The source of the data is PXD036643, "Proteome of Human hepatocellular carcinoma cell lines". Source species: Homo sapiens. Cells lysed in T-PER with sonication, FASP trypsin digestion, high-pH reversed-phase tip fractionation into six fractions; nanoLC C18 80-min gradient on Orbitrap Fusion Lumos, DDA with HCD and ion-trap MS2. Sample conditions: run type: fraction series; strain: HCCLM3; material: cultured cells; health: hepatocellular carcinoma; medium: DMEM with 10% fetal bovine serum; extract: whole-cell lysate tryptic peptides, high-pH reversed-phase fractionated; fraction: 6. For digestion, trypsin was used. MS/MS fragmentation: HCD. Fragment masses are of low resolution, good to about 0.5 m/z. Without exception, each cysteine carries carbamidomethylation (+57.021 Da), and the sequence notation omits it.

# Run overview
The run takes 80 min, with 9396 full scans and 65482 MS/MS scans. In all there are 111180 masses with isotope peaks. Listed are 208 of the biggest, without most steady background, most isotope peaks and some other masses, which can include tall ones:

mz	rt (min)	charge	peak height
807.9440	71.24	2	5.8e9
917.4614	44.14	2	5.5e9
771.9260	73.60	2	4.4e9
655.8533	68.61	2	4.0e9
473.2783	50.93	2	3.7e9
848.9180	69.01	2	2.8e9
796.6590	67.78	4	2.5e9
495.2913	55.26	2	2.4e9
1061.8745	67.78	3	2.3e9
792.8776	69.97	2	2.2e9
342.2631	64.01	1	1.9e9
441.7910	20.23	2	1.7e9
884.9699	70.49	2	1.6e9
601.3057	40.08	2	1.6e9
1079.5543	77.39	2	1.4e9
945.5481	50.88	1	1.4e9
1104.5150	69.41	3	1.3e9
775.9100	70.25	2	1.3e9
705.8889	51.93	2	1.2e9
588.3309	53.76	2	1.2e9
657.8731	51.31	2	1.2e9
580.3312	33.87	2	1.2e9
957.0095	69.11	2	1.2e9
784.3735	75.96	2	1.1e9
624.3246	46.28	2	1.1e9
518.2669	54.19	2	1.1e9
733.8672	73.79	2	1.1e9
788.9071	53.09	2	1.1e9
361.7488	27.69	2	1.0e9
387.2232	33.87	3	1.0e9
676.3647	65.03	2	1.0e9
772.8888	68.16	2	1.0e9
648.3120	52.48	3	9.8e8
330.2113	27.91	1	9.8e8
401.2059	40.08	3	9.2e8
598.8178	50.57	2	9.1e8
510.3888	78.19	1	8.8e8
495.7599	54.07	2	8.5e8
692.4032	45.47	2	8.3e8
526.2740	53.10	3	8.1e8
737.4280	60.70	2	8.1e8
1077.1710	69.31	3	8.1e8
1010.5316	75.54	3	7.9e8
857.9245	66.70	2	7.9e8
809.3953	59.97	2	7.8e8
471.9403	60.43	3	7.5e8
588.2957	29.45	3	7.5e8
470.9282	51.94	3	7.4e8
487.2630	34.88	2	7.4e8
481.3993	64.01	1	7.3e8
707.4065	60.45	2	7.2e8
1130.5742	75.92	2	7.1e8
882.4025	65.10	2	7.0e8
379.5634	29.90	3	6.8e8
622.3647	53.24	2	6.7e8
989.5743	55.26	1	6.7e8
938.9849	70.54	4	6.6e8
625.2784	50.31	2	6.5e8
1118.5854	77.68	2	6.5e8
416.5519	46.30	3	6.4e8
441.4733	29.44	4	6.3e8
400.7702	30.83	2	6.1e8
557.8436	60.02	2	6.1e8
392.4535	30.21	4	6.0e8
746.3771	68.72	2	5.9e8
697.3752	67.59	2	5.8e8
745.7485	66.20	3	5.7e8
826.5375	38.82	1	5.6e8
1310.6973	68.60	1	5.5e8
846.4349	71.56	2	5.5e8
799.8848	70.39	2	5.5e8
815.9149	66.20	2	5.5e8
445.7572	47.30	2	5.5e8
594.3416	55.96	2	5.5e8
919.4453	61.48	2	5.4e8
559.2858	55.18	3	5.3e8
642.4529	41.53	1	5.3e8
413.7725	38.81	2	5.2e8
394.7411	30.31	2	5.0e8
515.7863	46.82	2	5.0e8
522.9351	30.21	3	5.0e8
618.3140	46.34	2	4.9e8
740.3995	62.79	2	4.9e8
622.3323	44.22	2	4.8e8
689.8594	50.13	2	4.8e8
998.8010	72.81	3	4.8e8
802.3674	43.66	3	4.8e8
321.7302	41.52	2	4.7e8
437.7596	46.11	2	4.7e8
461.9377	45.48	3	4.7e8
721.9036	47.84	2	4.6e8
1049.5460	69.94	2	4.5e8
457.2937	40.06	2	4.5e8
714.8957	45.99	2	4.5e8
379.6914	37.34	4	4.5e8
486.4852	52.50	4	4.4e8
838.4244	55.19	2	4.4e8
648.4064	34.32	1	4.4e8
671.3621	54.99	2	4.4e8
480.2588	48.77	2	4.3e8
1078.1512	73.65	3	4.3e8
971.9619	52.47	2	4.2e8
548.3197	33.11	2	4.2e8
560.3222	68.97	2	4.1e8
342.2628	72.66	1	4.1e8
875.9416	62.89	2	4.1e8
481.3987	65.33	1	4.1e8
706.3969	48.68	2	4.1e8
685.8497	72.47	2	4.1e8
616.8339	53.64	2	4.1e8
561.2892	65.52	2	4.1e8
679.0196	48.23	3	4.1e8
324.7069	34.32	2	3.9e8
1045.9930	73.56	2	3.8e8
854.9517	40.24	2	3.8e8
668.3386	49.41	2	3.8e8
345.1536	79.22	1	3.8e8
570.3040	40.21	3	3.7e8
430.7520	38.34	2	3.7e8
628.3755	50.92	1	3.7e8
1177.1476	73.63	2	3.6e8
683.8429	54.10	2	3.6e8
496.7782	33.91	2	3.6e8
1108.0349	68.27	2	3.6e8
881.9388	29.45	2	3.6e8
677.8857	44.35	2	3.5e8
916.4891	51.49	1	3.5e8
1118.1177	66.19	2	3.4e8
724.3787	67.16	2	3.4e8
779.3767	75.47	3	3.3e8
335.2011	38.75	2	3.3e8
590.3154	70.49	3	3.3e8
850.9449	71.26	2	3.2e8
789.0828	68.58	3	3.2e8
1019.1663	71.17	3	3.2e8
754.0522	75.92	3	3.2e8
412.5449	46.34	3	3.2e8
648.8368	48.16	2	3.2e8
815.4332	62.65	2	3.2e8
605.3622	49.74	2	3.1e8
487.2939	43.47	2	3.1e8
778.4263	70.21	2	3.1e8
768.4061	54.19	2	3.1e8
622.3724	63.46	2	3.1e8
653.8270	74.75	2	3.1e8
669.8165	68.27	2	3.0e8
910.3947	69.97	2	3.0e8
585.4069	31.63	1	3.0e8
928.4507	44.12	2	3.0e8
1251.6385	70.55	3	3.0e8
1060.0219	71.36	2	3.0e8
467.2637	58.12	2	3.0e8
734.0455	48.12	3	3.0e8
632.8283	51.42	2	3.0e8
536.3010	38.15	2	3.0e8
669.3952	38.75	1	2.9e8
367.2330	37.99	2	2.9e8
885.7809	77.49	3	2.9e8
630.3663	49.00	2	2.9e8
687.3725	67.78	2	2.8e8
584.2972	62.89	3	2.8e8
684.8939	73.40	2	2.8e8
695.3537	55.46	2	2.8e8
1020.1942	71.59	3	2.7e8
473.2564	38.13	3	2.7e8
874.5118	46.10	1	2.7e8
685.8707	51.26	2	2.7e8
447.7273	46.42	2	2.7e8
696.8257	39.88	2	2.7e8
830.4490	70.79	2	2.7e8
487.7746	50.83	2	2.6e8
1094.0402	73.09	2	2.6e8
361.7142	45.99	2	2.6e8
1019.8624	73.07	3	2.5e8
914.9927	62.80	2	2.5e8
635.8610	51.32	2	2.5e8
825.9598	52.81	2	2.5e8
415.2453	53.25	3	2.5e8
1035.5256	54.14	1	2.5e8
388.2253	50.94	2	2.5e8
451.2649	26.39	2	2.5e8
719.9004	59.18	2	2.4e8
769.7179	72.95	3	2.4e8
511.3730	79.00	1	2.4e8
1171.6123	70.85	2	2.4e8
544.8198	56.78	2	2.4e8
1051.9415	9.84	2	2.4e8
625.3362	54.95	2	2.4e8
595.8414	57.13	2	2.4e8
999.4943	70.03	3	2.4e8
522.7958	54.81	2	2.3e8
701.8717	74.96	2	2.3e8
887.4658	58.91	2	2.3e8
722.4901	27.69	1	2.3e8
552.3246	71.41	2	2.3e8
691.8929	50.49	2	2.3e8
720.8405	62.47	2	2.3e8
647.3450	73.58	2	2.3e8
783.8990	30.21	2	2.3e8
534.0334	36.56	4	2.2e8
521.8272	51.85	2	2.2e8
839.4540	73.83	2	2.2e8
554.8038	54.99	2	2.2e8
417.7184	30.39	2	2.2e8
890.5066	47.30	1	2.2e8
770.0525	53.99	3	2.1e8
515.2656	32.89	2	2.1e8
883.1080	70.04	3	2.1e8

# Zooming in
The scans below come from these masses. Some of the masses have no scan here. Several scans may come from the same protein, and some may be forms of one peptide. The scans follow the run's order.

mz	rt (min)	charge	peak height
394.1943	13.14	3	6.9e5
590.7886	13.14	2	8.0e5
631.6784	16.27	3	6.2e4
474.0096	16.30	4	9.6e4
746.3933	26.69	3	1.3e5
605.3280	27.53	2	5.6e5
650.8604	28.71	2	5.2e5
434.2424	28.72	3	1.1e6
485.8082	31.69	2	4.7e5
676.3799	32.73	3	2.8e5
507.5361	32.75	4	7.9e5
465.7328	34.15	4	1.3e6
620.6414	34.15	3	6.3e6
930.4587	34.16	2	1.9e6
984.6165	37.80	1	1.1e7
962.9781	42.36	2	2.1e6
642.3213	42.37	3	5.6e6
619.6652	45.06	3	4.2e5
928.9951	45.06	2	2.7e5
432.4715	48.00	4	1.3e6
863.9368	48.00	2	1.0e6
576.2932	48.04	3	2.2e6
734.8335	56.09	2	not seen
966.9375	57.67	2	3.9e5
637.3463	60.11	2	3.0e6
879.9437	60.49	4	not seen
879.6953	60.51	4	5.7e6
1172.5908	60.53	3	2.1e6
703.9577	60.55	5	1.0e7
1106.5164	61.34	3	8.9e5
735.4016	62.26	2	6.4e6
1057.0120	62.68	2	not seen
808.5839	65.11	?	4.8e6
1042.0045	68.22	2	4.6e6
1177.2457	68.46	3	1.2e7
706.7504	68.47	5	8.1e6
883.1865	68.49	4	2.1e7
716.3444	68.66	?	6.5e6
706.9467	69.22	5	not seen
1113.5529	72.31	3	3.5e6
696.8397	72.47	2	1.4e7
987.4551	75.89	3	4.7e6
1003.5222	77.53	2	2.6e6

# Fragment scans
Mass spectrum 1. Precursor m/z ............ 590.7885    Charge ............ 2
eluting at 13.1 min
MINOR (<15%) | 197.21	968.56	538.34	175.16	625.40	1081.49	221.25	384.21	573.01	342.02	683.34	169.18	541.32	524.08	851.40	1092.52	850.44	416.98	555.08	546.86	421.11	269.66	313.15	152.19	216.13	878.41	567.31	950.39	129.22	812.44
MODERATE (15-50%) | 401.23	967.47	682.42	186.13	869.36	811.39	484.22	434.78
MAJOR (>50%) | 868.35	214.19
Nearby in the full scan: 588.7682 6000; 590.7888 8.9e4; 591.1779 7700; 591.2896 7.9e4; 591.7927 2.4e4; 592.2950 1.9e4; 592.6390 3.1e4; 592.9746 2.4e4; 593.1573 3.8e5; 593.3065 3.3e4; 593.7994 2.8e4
Sequences that fit:
#1 VNVGEGSHPER (secure, 99%)
Source protein: Filamin-C (FLNC, Q14315)
Fragment annotation: y1 at 175.16, a2 at 186.13, b2-NH3 at 197.21, b2 at 214.19, y6^2 at 342.02, y3-NH3 at 384.21, y3 at 401.23, y8^2 at 434.78, y9^2 at 484.22, y4 at 538.34, y10^2 at 541.32, y5 at 625.40, y6 at 682.42, y6+i at 683.34, y7 at 811.39, y7+i at 812.44, y8-H2O at 850.44, y8-NH3 at 851.40, y8 at 868.35, y8+i at 869.36, y9-NH3 at 950.39, y9 at 967.47, y9+i at 968.56, y10 at 1081.49

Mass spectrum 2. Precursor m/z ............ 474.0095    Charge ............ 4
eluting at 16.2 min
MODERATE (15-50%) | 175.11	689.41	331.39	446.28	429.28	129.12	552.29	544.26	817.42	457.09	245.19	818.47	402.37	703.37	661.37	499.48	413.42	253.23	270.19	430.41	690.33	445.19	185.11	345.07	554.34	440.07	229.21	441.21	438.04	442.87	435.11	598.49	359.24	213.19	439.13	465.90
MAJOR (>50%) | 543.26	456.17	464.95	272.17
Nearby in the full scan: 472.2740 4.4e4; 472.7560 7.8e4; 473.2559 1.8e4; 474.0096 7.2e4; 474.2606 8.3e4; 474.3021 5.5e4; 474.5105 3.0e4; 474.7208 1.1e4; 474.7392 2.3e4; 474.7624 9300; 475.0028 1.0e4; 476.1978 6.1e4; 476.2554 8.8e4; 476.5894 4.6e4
Sequences that fit:
#1 IRPGQHPAASPTHPSAIR (secure, 99%)
Source protein: Kinesin-1 heavy chain (KIF5B, P33176)
Fragment annotation: y1 at 175.11, b2-NH3 at 253.23, b2 at 270.19, y5^2 at 272.17, y3 at 359.24, y12^3 at 402.37, b8^2 or y4-NH3 at 429.28, y4 at 446.28, b9^2 at 464.95, b10-H2O^2 at 499.48, y5 at 543.26, y5+i at 544.26, b5 at 552.29, y11^2 at 554.34, b12-H2O^2 at 598.49, a6 at 661.37, b6 at 689.41, b6+i at 690.33

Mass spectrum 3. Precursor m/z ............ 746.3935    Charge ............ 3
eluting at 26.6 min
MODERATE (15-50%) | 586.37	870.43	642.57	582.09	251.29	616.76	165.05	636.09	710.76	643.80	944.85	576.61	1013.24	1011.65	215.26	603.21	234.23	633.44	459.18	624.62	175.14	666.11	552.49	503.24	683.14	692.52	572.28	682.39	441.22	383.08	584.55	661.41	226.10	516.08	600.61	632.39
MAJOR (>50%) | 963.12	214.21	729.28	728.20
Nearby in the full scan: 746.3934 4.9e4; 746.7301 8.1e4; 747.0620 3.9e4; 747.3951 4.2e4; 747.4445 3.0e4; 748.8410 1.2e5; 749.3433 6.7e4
Against scan 1, this peptide measures about 1056.60 Da heavier. Shared peaks include that scan's b2. Shifted by that mass, divided by the ion's charge: scan 1's y6^2 to 870.43 (y16^2 here), y8^2 to 963.12 (y18^2 here).
Sequences that fit:
#1 VNVGEGSHPERVKVYGPGVEK (probable, 90%)
Source protein: Filamin-C (FLNC, Q14315)
Fragment annotation: b2 at 214.21, b11^2 at 582.09, y6 at 586.37, y11^2 at 616.76, y18^3 at 642.57, y13^2 at 729.28, y16^2 at 870.43, y18^2 at 963.12

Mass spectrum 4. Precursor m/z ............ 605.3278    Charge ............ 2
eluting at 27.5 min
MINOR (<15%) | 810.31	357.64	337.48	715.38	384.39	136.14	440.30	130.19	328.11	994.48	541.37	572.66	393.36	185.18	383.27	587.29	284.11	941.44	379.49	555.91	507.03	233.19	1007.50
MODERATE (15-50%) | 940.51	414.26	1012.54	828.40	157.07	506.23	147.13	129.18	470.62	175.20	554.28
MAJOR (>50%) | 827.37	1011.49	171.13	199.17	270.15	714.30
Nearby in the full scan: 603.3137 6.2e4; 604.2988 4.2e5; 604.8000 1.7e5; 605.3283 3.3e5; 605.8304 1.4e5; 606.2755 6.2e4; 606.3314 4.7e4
Sequences that fit:
#1 VVAILCNHQR (secure, 99%)
Source protein: DNA topoisomerase I, mitochondrial (TOP1MT, Q969P6)
Fragment annotation: y1-H2O at 157.07, a2 at 171.13, y1 at 175.20, b2 at 199.17, b3 at 270.15, y5^2 at 357.64, b4 at 383.27, y6^2 at 414.26, y3 at 440.30, y8^2 at 506.23, y4 at 554.28, y9^2 at 555.91, y5 at 714.30, y5+i at 715.38, y6 at 827.37, y6+i at 828.40, y7 at 940.51, y7+i at 941.44, y8-NH3 at 994.48, a9 at 1007.50, y8 at 1011.49, y8+i at 1012.54

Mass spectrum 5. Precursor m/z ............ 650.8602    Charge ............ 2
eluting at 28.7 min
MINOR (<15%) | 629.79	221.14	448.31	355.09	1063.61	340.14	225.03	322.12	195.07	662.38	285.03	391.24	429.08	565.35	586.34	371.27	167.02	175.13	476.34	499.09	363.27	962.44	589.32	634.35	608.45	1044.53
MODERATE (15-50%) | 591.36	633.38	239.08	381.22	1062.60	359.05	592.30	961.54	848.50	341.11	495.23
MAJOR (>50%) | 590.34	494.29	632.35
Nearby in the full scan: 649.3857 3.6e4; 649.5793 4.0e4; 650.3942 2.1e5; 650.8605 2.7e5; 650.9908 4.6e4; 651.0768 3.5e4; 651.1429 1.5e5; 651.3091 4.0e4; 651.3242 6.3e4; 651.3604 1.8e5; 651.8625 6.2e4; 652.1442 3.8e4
Sequences that fit:
#1 THTIWYKPVR (secure, 99%)
Source protein: E3 ubiquitin-protein ligase TRIP12 (TRIP12, Q14669)
Fragment annotation: y1 at 175.13, b2-H2O at 221.14, b2 at 239.08, b3-H2O at 322.12, b3 at 340.14, y3 at 371.27, y5 at 662.38, y6 at 848.50, y7 at 961.54, y7+i at 962.44, y8-H2O at 1044.53, y8 at 1062.60, y8+i at 1063.61

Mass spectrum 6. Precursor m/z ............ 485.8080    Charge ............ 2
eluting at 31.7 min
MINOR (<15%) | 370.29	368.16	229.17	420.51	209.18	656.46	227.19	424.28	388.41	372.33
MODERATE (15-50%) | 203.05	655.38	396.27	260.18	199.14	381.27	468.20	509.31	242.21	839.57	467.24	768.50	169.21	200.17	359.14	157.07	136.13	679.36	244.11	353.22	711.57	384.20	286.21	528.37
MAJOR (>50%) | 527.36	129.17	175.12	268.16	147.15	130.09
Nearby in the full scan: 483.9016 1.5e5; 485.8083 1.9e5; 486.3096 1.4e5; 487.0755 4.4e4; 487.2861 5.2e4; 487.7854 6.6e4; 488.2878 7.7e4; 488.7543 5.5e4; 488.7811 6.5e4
Sequences that fit:
#1 MAIKPAVLK (secure, 99%)
Source protein: Cytochrome b5 reductase 4 (CYB5R4, Q7L1T6)
Fragment annotation: y1-H2O at 129.17, y1 at 147.15, a2 at 175.12, b2 at 203.05, y2-H2O at 242.21, y2 at 260.18, y3 at 359.14, y8^2 at 420.51, y5-H2O at 509.31, y5 at 527.36, y5+i at 528.37, y6 at 655.38, y6+i at 656.46, y7 at 768.50, y8 at 839.57

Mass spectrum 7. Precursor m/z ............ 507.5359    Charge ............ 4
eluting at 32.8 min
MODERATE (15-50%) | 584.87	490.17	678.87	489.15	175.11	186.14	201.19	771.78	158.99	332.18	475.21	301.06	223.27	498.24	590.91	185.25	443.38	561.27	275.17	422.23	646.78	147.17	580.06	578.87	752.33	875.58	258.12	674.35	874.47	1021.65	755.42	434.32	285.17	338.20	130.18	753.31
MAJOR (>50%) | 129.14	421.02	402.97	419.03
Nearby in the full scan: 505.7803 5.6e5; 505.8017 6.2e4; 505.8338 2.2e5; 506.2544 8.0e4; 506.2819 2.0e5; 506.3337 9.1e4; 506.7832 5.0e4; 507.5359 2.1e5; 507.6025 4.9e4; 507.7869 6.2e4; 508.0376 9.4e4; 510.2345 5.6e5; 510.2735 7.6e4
Sequences that fit:
#1 TGVEVGKPTHFTVLTKGAGK (secure, 99%)
Source protein: Filamin-C (FLNC, Q14315)
Fragment annotation: y1-H2O at 129.14, y1 at 147.17, b2 at 158.99, y2-H2O at 186.14, b3 at 258.12, y3 at 275.17, y4 at 332.18, b12^3 at 419.03, y6 at 561.27, y11^2 at 580.06, y17^3 at 590.91, y7 at 674.35, y13^2 at 678.87, y8-H2O at 755.42, y15^2 at 771.78, y9 at 874.47, y10 at 1021.65

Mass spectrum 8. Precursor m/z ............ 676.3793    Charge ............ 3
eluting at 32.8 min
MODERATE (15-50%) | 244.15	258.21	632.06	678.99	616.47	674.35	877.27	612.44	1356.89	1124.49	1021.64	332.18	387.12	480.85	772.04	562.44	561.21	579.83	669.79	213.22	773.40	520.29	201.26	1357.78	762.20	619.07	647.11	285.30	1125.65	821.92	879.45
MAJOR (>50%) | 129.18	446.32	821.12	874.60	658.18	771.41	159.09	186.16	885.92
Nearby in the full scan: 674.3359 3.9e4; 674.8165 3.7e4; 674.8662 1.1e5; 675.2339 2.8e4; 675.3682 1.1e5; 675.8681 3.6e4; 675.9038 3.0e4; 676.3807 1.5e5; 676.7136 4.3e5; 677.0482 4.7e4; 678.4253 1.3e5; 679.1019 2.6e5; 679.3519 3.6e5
The same neutral mass as scan 7, in a different charge state and at about the same time. Shared peaks include that scan's y4, y6, y7, y9, y10, y11^2, y13^2 and y15^2.
Sequences that fit:
#1 TGVEVGKPTHFTVLTKGAGK (secure, 99%)
Source protein: Filamin-C (FLNC, Q14315)
Fragment annotation: y1-H2O at 129.18, b2 at 159.09, y2-H2O at 186.16, b3 at 258.21, y4 at 332.18, b4 or y11^3 at 387.12, y6 at 561.21, y11^2 at 579.83, b12-H2O^2 at 619.07, y7 at 674.35, y13^2 at 678.99, y15^2 at 771.41, y8 at 773.40, y16^2 at 821.12, y9 at 874.60, b17^2 at 877.27, y17^2 at 885.92, y10 at 1021.64, y13 at 1356.89, y13+i at 1357.78

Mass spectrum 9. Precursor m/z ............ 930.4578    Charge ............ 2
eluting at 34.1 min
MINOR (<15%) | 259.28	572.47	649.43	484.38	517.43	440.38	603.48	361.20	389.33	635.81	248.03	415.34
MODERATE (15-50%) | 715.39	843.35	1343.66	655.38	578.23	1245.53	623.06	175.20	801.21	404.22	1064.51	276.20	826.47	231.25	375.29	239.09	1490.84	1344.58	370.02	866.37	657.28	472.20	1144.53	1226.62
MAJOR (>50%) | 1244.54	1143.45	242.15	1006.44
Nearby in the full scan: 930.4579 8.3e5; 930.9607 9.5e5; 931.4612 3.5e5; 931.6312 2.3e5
Sequences that fit:
#1 GAIQFVTHYQHSSTQR (secure, 99%)
Source protein: Protein transport protein Sec23B (SEC23B, Q15437)
Fragment annotation: y1 at 175.20, b3 at 242.15, y3 at 404.22, b5 at 517.43, y9^2 at 572.47, y5 at 578.23, y10^2 at 623.06, y6 at 715.39, a8 or y7-NH3 at 826.47, y7 at 843.35, y14^2 at 866.37, y8 at 1006.44, y9 at 1143.45, y9+i at 1144.53, y10-H2O at 1226.62, y10 at 1244.54, y10+i at 1245.53, y11 at 1343.66, y11+i at 1344.58, y12 at 1490.84

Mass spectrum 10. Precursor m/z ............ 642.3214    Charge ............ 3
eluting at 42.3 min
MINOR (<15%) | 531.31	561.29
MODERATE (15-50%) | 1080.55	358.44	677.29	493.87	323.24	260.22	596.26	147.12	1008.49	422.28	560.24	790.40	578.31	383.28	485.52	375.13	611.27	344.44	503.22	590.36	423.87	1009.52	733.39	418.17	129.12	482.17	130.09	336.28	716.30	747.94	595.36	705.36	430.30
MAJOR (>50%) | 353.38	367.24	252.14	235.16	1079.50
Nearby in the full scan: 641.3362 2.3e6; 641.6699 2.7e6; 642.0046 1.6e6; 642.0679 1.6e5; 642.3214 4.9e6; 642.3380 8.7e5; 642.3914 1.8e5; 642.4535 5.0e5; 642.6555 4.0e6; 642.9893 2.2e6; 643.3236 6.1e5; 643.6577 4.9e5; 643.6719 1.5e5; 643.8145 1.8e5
Sequences that fit:
#1 NHAVSSHIASMLSSQDLK (secure, 99%)
Source protein: E3 ubiquitin-protein ligase TRIP12 (TRIP12, Q14669)
Fragment annotation: y1-H2O at 129.12, y1 at 147.12, b2 at 252.14, y2 at 260.22, b3 at 323.24, b7^2 at 367.24, y3 at 375.13, b4 at 422.28, b8^2 at 423.87, b10-H2O^2 at 493.87, y4 or b10^2 at 503.22, y10-H2O^2 at 531.31, b6-H2O at 578.31, y5 at 590.36, b6 at 596.26, y6 at 677.29, a7 at 705.36, b7-NH3 at 716.30, b7 at 733.39, y7 at 790.40, y9 at 1008.49, y9+i at 1009.52, y10 at 1079.50, y10+i at 1080.55

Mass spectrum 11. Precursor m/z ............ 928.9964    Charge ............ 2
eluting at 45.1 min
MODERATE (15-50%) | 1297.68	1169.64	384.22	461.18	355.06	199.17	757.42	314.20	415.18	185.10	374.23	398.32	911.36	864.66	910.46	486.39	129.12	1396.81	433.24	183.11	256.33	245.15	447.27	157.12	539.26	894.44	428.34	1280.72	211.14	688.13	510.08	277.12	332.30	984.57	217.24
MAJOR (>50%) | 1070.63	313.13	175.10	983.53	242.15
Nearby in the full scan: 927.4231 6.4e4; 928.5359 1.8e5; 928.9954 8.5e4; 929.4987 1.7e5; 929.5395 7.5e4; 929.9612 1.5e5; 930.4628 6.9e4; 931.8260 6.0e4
Sequences that fit:
#1 SPFEVQVSPEAGVQKVR (secure, 99%)
Source protein: Filamin-C (FLNC, Q14315)
Fragment annotation: a2 or y1-H2O at 157.12, y1 at 175.10, b2 at 185.10, b3 at 332.30, y3-H2O at 384.22, a4 at 433.24, b4 at 461.18, y7 at 757.42, y9 at 983.53, y9+i at 984.57, y10 at 1070.63, y11 at 1169.64, y12-NH3 at 1280.72, y12 at 1297.68, y13 at 1396.81

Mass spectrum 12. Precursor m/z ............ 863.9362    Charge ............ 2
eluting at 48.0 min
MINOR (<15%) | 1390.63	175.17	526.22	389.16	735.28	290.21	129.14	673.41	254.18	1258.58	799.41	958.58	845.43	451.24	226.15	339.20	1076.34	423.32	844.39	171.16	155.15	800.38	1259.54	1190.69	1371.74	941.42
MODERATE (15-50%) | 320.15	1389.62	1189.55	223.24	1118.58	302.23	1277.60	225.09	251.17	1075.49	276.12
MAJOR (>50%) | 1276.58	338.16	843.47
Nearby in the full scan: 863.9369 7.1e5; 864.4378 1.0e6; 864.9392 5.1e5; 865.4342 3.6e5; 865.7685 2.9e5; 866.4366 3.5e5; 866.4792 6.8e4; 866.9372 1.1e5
Sequences that fit:
#1 LSHISACDGIFHLTR (secure, 99%)
Source protein: Obg-like ATPase 1 (OLA1, Q9NTK5)
Fragment annotation: y1 at 175.17, y2 at 276.12, b3-H2O at 320.15, b3 at 338.16, y3 at 389.16, a4 at 423.32, b4 at 451.24, y4 at 526.22, y5 at 673.41, y7 at 843.47, y7+i at 844.39, y8 at 958.58, y9 at 1118.58, y10 at 1189.55, y10+i at 1190.69, y11-H2O at 1258.58, y11 at 1276.58, y11+i at 1277.60, y12-H2O at 1371.74, y12 at 1389.62, y12+i at 1390.63

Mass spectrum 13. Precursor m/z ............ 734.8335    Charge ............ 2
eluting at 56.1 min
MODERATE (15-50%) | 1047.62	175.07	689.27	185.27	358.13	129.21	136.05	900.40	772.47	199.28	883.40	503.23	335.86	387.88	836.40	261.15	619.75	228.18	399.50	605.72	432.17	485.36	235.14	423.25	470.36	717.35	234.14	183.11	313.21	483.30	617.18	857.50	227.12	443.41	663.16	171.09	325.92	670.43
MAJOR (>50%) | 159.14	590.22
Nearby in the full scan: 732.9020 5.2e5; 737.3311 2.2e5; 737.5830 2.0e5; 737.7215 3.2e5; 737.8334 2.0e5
Sequences that fit:
#1 GNWFQM(+15.99)VSAQER (secure, 99%)
Source protein: Filamin-C (FLNC, Q14315)
Fragment annotation: imm(W) at 159.14, y1 at 175.07, b3 at 358.13, y3 at 432.17, y4 at 503.23, y5 at 590.22, y6 at 689.27, y7 at 836.40

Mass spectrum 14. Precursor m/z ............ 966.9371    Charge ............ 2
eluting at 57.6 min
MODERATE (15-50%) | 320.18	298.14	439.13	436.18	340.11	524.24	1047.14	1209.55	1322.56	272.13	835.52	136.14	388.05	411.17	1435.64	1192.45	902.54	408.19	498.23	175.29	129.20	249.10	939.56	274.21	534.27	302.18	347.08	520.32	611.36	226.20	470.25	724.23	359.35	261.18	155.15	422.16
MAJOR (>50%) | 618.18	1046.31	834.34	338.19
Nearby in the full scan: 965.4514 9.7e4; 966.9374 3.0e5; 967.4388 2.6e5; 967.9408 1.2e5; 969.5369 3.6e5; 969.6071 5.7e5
Sequences that fit:
#1 SIHCLLYPDTDWCPR (secure, 99%)
Source protein: Beta-1,3-N-acetylglucosaminyltransferase radical fringe (RFNG, Q9Y644)
Fragment annotation: imm(Y) at 136.14, y1 at 175.29, y2 at 272.13, b3-H2O at 320.18, b3 at 338.19, a4 at 470.25, b4 at 498.23, b5 at 611.36, y4 at 618.18, b6 at 724.23, y6 at 834.34, y6+i at 835.52, y8 at 1046.31, y8+i at 1047.14, y9-NH3 at 1192.45, y9 at 1209.55, y10 at 1322.56, y11 at 1435.64

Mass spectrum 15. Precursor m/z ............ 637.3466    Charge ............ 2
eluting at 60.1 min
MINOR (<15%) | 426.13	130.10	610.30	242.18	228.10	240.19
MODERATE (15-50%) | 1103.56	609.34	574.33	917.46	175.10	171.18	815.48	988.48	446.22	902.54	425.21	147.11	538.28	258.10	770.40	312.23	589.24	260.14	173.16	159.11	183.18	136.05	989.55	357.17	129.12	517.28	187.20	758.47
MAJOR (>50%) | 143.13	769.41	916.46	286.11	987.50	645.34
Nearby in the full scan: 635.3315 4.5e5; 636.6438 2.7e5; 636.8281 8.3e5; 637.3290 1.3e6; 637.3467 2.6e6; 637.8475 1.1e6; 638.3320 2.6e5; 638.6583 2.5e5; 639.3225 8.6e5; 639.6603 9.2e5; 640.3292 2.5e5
Sequences that fit:
#1 GLGGSSGLAGAWLK (secure, 99%)
Source protein: Methylated-DNA--protein-cysteine methyltransferase (MGMT, P16455)
Fragment annotation: y1-H2O at 129.12, a2 at 143.13, y1 at 147.11, imm(W) at 159.11, b2 at 171.18, b3 at 228.10, y2-H2O at 242.18, y2 at 260.14, y3 at 446.22, y4 at 517.28, y5 at 574.33, y13^2 at 609.34, y6 at 645.34, y7 at 758.47, y8 at 815.48, y9 at 902.54, y10 at 989.55, y12 at 1103.56

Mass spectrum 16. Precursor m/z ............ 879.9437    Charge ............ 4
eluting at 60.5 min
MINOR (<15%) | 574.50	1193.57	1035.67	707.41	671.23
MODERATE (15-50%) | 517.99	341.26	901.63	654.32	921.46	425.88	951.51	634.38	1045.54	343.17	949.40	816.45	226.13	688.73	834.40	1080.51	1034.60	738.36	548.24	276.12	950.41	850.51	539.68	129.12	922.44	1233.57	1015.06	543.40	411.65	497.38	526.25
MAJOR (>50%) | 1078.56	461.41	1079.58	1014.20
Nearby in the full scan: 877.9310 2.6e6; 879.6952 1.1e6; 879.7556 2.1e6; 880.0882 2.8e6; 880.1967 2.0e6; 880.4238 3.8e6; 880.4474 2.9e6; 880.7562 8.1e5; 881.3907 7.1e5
Sequences that fit:
#1 KPGYHAPVALLNDIPQSTEQYDPFAEHRPPK picked at isotope +1 (favoured, 75%)
#2 KPGYHAPVALLNDIPQ(+0.98)STEQYDPFAEHRPPK (outside chance, 5%)
#3 something unlisted (outside chance, 20%)
The 1 Da shift has two readings: isotope or deamidation.
Source protein: Splicing factor 3B subunit 1 (SF3B1, O75533)
Fragment annotation for the first candidate: y1-H2O at 129.12, b2 at 226.13, y3 at 341.26, b8^2 at 425.88, b9^2 at 461.41, y4 at 497.38, b10^2 at 517.99, y9^2 at 539.68, b11^2 at 574.50, y5 at 634.38, b6 at 654.32, b13^2 at 688.73, y7-H2O at 816.45, y7 at 834.40, b8 at 850.51, b17^2 or y15^2 at 901.63, b9 at 921.46, b9+i at 922.44, y17^2 at 1014.20, b10 at 1034.60, b10+i at 1035.67, y9 at 1078.56, y9+i at 1079.58, y10 at 1193.57

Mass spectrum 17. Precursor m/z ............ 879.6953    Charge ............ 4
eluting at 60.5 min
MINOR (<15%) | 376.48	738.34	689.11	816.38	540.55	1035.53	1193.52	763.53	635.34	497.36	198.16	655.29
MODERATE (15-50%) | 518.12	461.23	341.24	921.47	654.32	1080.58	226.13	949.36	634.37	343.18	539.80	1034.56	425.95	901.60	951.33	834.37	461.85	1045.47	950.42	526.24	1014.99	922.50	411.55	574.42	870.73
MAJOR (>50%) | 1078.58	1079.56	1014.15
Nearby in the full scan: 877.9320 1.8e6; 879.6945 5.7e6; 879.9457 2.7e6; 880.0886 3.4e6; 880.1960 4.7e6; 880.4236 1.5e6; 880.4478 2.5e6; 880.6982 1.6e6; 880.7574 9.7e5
Sequences that fit:
#1 KPGYHAPVALLNDIPQSTEQYDPFAEHRPPK (secure, 99%)
Source protein: Splicing factor 3B subunit 1 (SF3B1, O75533)
Fragment annotation: a2 at 198.16, b2 at 226.13, y3 at 341.24, b7^2 at 376.48, b8^2 at 425.95, b9^2 at 461.23, y4 at 497.36, b10^2 at 518.12, y9^2 at 539.80, b11^2 at 574.42, y5 at 634.37, y5+i at 635.34, b6 at 654.32, b6+i at 655.29, b13^2 at 689.11, y6 at 763.53, y7-H2O at 816.38, y7 at 834.37, y15^2 or b17^2 at 901.60, b9 at 921.47, b9+i at 922.50, y17^2 at 1014.15, b10 at 1034.56, b10+i at 1035.53, y9 at 1078.58, y9+i at 1079.56, y10 at 1193.52

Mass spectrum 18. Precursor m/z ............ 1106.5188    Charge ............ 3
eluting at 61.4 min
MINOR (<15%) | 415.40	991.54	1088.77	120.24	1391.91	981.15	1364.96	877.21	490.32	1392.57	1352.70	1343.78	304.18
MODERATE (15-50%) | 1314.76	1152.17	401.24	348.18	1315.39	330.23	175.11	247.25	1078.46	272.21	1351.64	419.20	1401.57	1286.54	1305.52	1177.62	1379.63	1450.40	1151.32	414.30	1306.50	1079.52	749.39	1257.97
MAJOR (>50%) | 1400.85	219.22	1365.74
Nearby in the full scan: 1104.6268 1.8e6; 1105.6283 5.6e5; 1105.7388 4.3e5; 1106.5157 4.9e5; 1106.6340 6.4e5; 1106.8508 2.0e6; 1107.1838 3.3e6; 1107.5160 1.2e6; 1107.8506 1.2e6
Sequences that fit:
#1 FVTAVATGGPDNQVHFEGYQVSNQCMALVR + a sodium ion in place of a proton (+21.982 Da) (site open) (probable, 90%)
Source protein: Nuclear protein localization protein 4 homolog (NPLOC4, Q8TAT6)
Fragment annotation: y1 at 175.11, a2 at 219.22, b2 at 247.25, b3-H2O at 330.23, b3 at 348.18, b4-H2O at 401.24, b4 at 419.20, a5 at 490.32, y6 at 749.39, y8 at 991.54, y9 at 1078.46, y9+i at 1079.52, y10 at 1177.62, y21^2 at 1257.97, y22^2 at 1286.54, y11 or y23-H2O^2 at 1305.52, y23^2 at 1314.76, a14 at 1351.64, y24^2 or b25^2 at 1364.96, b14 at 1379.63, y25^2 at 1400.85, y26^2 at 1450.40

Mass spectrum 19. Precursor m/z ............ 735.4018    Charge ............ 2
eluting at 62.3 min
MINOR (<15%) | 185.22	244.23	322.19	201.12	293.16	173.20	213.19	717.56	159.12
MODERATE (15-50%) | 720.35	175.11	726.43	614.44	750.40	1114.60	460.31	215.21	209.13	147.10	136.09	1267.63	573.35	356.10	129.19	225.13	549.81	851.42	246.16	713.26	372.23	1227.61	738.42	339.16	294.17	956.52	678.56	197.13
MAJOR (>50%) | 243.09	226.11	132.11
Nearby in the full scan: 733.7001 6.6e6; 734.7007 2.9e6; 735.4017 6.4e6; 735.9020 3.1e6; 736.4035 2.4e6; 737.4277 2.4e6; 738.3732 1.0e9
Sequences that fit:
#1 NQLGTGYYLTLVK (secure, 99%)
Source protein: Phospholipid-transporting ATPase ABCA1 (ABCA1, O95477)
Fragment annotation: imm(Y) at 136.09, y1 at 147.10, a2 at 215.21, b2-H2O at 225.13, b2-NH3 at 226.11, b2 at 243.09, y2 at 246.16, b3-NH3 at 339.16, b3 at 356.10, y4 at 460.31, y5 at 573.35, y11^2 at 614.44, y12^2 at 678.56, prec-H2O^2 at 726.43, y8 at 956.52, y10 at 1114.60, y11 at 1227.61

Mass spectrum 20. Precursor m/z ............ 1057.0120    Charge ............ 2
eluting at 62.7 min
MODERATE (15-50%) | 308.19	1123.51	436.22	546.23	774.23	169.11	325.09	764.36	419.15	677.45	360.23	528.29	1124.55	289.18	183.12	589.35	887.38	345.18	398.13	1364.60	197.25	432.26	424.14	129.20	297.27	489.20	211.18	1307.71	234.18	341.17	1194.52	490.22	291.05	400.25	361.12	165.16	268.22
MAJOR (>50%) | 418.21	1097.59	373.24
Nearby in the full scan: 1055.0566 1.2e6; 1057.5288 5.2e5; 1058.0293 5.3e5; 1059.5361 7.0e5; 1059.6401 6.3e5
Sequences that fit:
#1 VGSTDAGIAFAPVYSMGAPSSK (probable, 90%)
Source protein: Probable JmjC domain-containing histone demethylation protein 2C (JMJD1C, Q15652)
Fragment annotation: a2 or y1-H2O at 129.20, y2 at 234.18, b4 at 345.18, y4-H2O at 400.25, y4 at 418.21, y4+i at 419.15, a5 at 432.26, y5 at 489.20, y6-H2O at 528.29, y6 at 546.23, y7 at 677.45, y8 at 764.36, y11 at 1123.51, y11+i at 1124.55, y12 at 1194.52

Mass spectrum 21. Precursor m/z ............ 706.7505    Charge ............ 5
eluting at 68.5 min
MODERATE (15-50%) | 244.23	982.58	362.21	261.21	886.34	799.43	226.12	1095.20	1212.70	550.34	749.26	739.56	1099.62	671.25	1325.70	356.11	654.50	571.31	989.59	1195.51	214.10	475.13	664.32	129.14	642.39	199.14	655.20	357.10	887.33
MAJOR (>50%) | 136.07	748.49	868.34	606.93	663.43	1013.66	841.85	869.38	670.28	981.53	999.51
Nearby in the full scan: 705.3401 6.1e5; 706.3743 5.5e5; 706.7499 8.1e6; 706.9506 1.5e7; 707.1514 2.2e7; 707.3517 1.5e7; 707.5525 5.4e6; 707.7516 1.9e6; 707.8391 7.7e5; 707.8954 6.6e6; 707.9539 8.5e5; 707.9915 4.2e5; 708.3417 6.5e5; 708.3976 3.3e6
Sequences that fit:
#1 FAHTNVESLVNEYDDNGEGIILFRPSHLTNK (secure, 99%)
Source protein: Protein disulfide-isomerase A3 (PDIA3, P30101)
Fragment annotation: y1-H2O at 129.14, imm(Y) at 136.07, y2 at 261.21, b3 at 356.11, y3 at 362.21, b5 at 571.31, b11^2 or y10^2 at 606.93, a6 at 642.39, y11^2 at 663.43, b6 at 670.28, y13^2 at 748.49, b7 at 799.43, y15^2 at 841.85, b15^2 or b8-H2O at 868.34, b8 at 886.34, b8+i at 887.33, b9-H2O at 981.53, b9 at 999.51, y18^2 at 1013.66, y19^2 at 1095.20, y9 at 1099.62, y10 at 1212.70, y11 at 1325.70

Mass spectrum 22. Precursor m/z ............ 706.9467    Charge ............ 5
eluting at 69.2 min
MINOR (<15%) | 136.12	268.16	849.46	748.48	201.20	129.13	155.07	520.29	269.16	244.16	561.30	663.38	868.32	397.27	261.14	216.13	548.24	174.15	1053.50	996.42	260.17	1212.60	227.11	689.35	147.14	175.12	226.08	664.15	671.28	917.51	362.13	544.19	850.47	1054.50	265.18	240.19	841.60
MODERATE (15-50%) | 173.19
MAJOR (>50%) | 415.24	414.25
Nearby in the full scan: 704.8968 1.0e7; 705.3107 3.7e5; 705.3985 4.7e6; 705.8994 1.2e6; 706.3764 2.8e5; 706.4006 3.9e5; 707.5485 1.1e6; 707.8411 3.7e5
Sequences that fit:
#1 FAHTNVESLVNEYDDN(+0.98)GEGIILFRPSHLTNK (outside chance, 25%)
#2 FAHTN(+0.98)VESLVNEYDDNGEGIILFRPSHLTNK (outside chance, 10%)
#3 something unlisted (favoured, 65%)
The site of the modification is ambiguous.
Source protein: Protein disulfide-isomerase A3 (PDIA3, P30101), if the peptide is right
Fragment annotation for the first candidate: y1-H2O at 129.13, imm(Y) at 136.12, y1 at 147.14, b2-H2O at 201.20, y2-NH3 at 244.16, y2 at 261.14, y3 at 362.13, y11^2 at 663.38, b12^2 at 671.28, y13^2 at 748.48, y15^2 at 841.60

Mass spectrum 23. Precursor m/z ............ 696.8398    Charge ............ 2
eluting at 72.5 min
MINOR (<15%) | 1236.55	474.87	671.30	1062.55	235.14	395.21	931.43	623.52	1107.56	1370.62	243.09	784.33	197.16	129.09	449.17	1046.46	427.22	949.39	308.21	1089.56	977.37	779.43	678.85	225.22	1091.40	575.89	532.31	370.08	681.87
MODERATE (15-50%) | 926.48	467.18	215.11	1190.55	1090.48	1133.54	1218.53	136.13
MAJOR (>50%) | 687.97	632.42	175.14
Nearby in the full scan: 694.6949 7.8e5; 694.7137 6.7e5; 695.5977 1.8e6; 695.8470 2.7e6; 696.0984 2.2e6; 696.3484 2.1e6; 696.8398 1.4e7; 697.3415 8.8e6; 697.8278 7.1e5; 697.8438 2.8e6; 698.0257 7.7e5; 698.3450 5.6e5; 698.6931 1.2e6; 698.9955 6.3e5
Sequences that fit:
#1 ELSDFISYLQR, carrying a sodium ion in place of a proton (+21.982 Da) at an undetermined site (probable, 90%)
Source protein: Protein disulfide-isomerase A3 (PDIA3, P30101)
Fragment annotation: imm(Y) at 136.13, y1 at 175.14, a2 at 215.11, b2-H2O at 225.22, b2 at 243.09, b4-H2O at 449.17, b4 at 467.18, y8^2 at 532.31, y9^2 at 575.89, y10-H2O^2 at 623.52, y10^2 at 632.42, prec-H2O^2 at 687.97, y6 at 779.43, y7 at 926.48, a8 at 949.39, b8 at 977.37, y8-NH3 at 1046.46, a9 at 1062.55, b9 at 1090.48, b9+i at 1091.40, y9-NH3 at 1133.54, a10 at 1190.55, b10 at 1218.53

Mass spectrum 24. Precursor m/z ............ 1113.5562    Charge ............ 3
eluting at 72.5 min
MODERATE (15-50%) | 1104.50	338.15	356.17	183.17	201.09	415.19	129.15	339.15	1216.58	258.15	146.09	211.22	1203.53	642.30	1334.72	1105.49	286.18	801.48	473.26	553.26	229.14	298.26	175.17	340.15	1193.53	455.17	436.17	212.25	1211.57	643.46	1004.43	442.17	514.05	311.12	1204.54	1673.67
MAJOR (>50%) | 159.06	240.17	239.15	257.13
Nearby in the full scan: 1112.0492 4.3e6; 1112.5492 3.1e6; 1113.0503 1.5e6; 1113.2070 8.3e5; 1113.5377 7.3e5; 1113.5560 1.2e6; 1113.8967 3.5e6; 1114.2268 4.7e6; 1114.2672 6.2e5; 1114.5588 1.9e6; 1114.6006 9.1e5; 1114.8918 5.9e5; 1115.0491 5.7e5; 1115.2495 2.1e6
Sequences that fit:
#1 QQVPLSTATVSMVHSVPELMVSSEQAEQLGR (probable, 90%)
Source protein: RNA polymerase II subunit A C-terminal domain phosphatase (CTDP1, Q9Y5B0)
Fragment annotation: b2^2 at 129.15, y1 at 175.17, a2 at 229.14, b2-H2O at 239.15, b2-NH3 at 240.17, b2 at 257.13, b3-H2O at 338.15, b3 at 356.17, b4-NH3 at 436.17, y4-H2O at 455.17, y4 at 473.26, y10^2 at 553.26, y7 at 801.48, y10 at 1104.50, y10+i at 1105.49, y11 at 1203.53, y11+i at 1204.54, y12 at 1334.72, y15 at 1673.67

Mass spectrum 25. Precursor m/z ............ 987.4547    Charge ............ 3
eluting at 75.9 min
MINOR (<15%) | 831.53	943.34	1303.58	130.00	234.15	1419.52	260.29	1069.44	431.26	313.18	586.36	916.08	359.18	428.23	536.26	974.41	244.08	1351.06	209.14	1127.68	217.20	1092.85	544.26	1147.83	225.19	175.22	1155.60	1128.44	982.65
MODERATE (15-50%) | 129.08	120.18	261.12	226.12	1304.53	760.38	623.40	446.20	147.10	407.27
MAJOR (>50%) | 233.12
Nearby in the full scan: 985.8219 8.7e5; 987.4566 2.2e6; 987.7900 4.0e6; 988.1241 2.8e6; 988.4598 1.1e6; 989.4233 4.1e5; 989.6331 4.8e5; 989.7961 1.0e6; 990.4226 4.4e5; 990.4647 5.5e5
Sequences that fit: unassigned

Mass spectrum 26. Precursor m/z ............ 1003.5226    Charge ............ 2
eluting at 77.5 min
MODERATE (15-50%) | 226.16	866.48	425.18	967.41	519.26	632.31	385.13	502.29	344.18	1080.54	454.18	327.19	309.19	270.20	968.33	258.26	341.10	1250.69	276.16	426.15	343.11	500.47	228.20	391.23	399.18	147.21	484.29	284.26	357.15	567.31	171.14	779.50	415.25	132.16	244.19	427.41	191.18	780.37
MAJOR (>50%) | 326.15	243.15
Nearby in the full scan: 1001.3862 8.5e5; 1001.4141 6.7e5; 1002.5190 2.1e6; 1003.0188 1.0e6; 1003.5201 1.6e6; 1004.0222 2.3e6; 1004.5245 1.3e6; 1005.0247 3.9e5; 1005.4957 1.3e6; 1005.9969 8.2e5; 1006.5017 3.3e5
Sequences that fit:
#1 NQTVVDVAVLTSFLQDEK (secure, 99%)
Source protein: Phospholipid-transporting ATPase ABCA1 (ABCA1, O95477)
Fragment annotation: y1 at 147.21, b2-NH3 at 226.16, b2 at 243.15, y2 at 276.16, b3-H2O at 326.15, b3 at 344.18, y3 at 391.23, a4 at 415.25, b4-H2O at 425.18, y4 at 519.26, y5 at 632.31, y6 at 779.50, y7 at 866.48, y8 at 967.41, y8+i at 968.33, y9 at 1080.54, y11 at 1250.69

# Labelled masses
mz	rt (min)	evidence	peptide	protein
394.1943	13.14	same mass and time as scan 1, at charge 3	VNVGEGSHPER	FLNC
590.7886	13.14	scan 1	VNVGEGSHPER	FLNC
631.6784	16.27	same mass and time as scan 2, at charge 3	IRPGQHPAASPTHPSAIR	KIF5B
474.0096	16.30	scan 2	IRPGQHPAASPTHPSAIR	KIF5B
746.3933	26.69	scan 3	VNVGEGSHPERVKVYGPGVEK	FLNC
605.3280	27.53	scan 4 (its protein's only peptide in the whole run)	VVAILCNHQR	TOP1MT (rests on one peptide)
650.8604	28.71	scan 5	THTIWYKPVR	TRIP12
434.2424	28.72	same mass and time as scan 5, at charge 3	THTIWYKPVR	TRIP12
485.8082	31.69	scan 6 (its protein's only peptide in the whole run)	MAIKPAVLK	CYB5R4 (rests on one peptide)
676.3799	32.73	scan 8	TGVEVGKPTHFTVLTKGAGK	FLNC
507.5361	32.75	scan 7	TGVEVGKPTHFTVLTKGAGK	FLNC
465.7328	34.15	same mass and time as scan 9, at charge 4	GAIQFVTHYQHSSTQR	SEC23B
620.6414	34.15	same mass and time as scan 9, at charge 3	GAIQFVTHYQHSSTQR	SEC23B
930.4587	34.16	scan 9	GAIQFVTHYQHSSTQR	SEC23B
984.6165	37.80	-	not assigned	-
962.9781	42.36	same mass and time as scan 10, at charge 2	NHAVSSHIASMLSSQDLK	TRIP12
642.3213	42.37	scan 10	NHAVSSHIASMLSSQDLK	TRIP12
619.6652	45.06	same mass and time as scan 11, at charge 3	SPFEVQVSPEAGVQKVR	FLNC
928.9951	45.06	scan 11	SPFEVQVSPEAGVQKVR	FLNC
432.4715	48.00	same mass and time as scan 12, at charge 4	LSHISACDGIFHLTR	OLA1
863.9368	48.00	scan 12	LSHISACDGIFHLTR	OLA1
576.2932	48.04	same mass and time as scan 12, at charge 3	LSHISACDGIFHLTR	OLA1
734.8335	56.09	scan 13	GNWFQM(+15.99)VSAQER	FLNC
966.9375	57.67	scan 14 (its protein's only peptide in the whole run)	SIHCLLYPDTDWCPR	RFNG (rests on one peptide)
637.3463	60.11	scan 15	GLGGSSGLAGAWLK	MGMT
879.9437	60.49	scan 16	KPGYHAPVALLNDIPQSTEQYDPFAEHRPPK picked at isotope +1 (uncertain)	SF3B1
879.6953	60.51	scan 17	KPGYHAPVALLNDIPQSTEQYDPFAEHRPPK	SF3B1
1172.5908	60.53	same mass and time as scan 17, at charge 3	KPGYHAPVALLNDIPQSTEQYDPFAEHRPPK	SF3B1
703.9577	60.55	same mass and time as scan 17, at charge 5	KPGYHAPVALLNDIPQSTEQYDPFAEHRPPK	SF3B1
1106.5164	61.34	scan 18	FVTAVATGGPDNQVHFEGYQVSNQCMALVR plus a sodium ion in place of a proton (+21.982 Da), site not determined	NPLOC4
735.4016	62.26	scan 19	NQLGTGYYLTLVK	ABCA1
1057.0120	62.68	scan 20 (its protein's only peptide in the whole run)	VGSTDAGIAFAPVYSMGAPSSK	JMJD1C (rests on one peptide)
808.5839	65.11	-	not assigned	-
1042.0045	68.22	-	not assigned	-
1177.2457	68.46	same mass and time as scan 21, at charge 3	FAHTNVESLVNEYDDNGEGIILFRPSHLTNK	PDIA3
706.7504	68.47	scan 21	FAHTNVESLVNEYDDNGEGIILFRPSHLTNK	PDIA3
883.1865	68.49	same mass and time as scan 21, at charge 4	FAHTNVESLVNEYDDNGEGIILFRPSHLTNK	PDIA3
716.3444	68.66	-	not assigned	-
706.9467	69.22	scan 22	FAHTNVESLVNEYDDN(+0.98)GEGIILFRPSHLTNK (only a guess)	PDIA3, if the peptide is right
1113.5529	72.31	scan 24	QQVPLSTATVSMVHSVPELMVSSEQAEQLGR	CTDP1
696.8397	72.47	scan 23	ELSDFISYLQR with a sodium ion in place of a proton (+21.982 Da); the site is not settled	PDIA3
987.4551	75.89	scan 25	not assigned	-
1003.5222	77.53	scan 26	NQTVVDVAVLTSFLQDEK	ABCA1

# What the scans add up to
- Scans 1, 3, 7, 8, 11 and 13: 5 peptides of Filamin-C (FLNC, Q14315). These scans cover residues 559-575, 756-776, 880-899 and 2162-2173 of its 2725 residues.
- Scans 5 and 10: 2 peptides of E3 ubiquitin-protein ligase TRIP12 (TRIP12, Q14669). These scans cover residues 880-897 and 1393-1402 of its 1992 residues.
- Scans 19 and 26: 2 peptides of Phospholipid-transporting ATPase ABCA1 (ABCA1, O95477). These scans cover residues 1120-1132 and 2238-2255 of its 2261 residues.
- Scans 21 and 23: 2 peptides of Protein disulfide-isomerase A3 (PDIA3, P30101). These scans cover residues 184-214 and 472-482 of its 505 residues. Scan 22 may belong here too.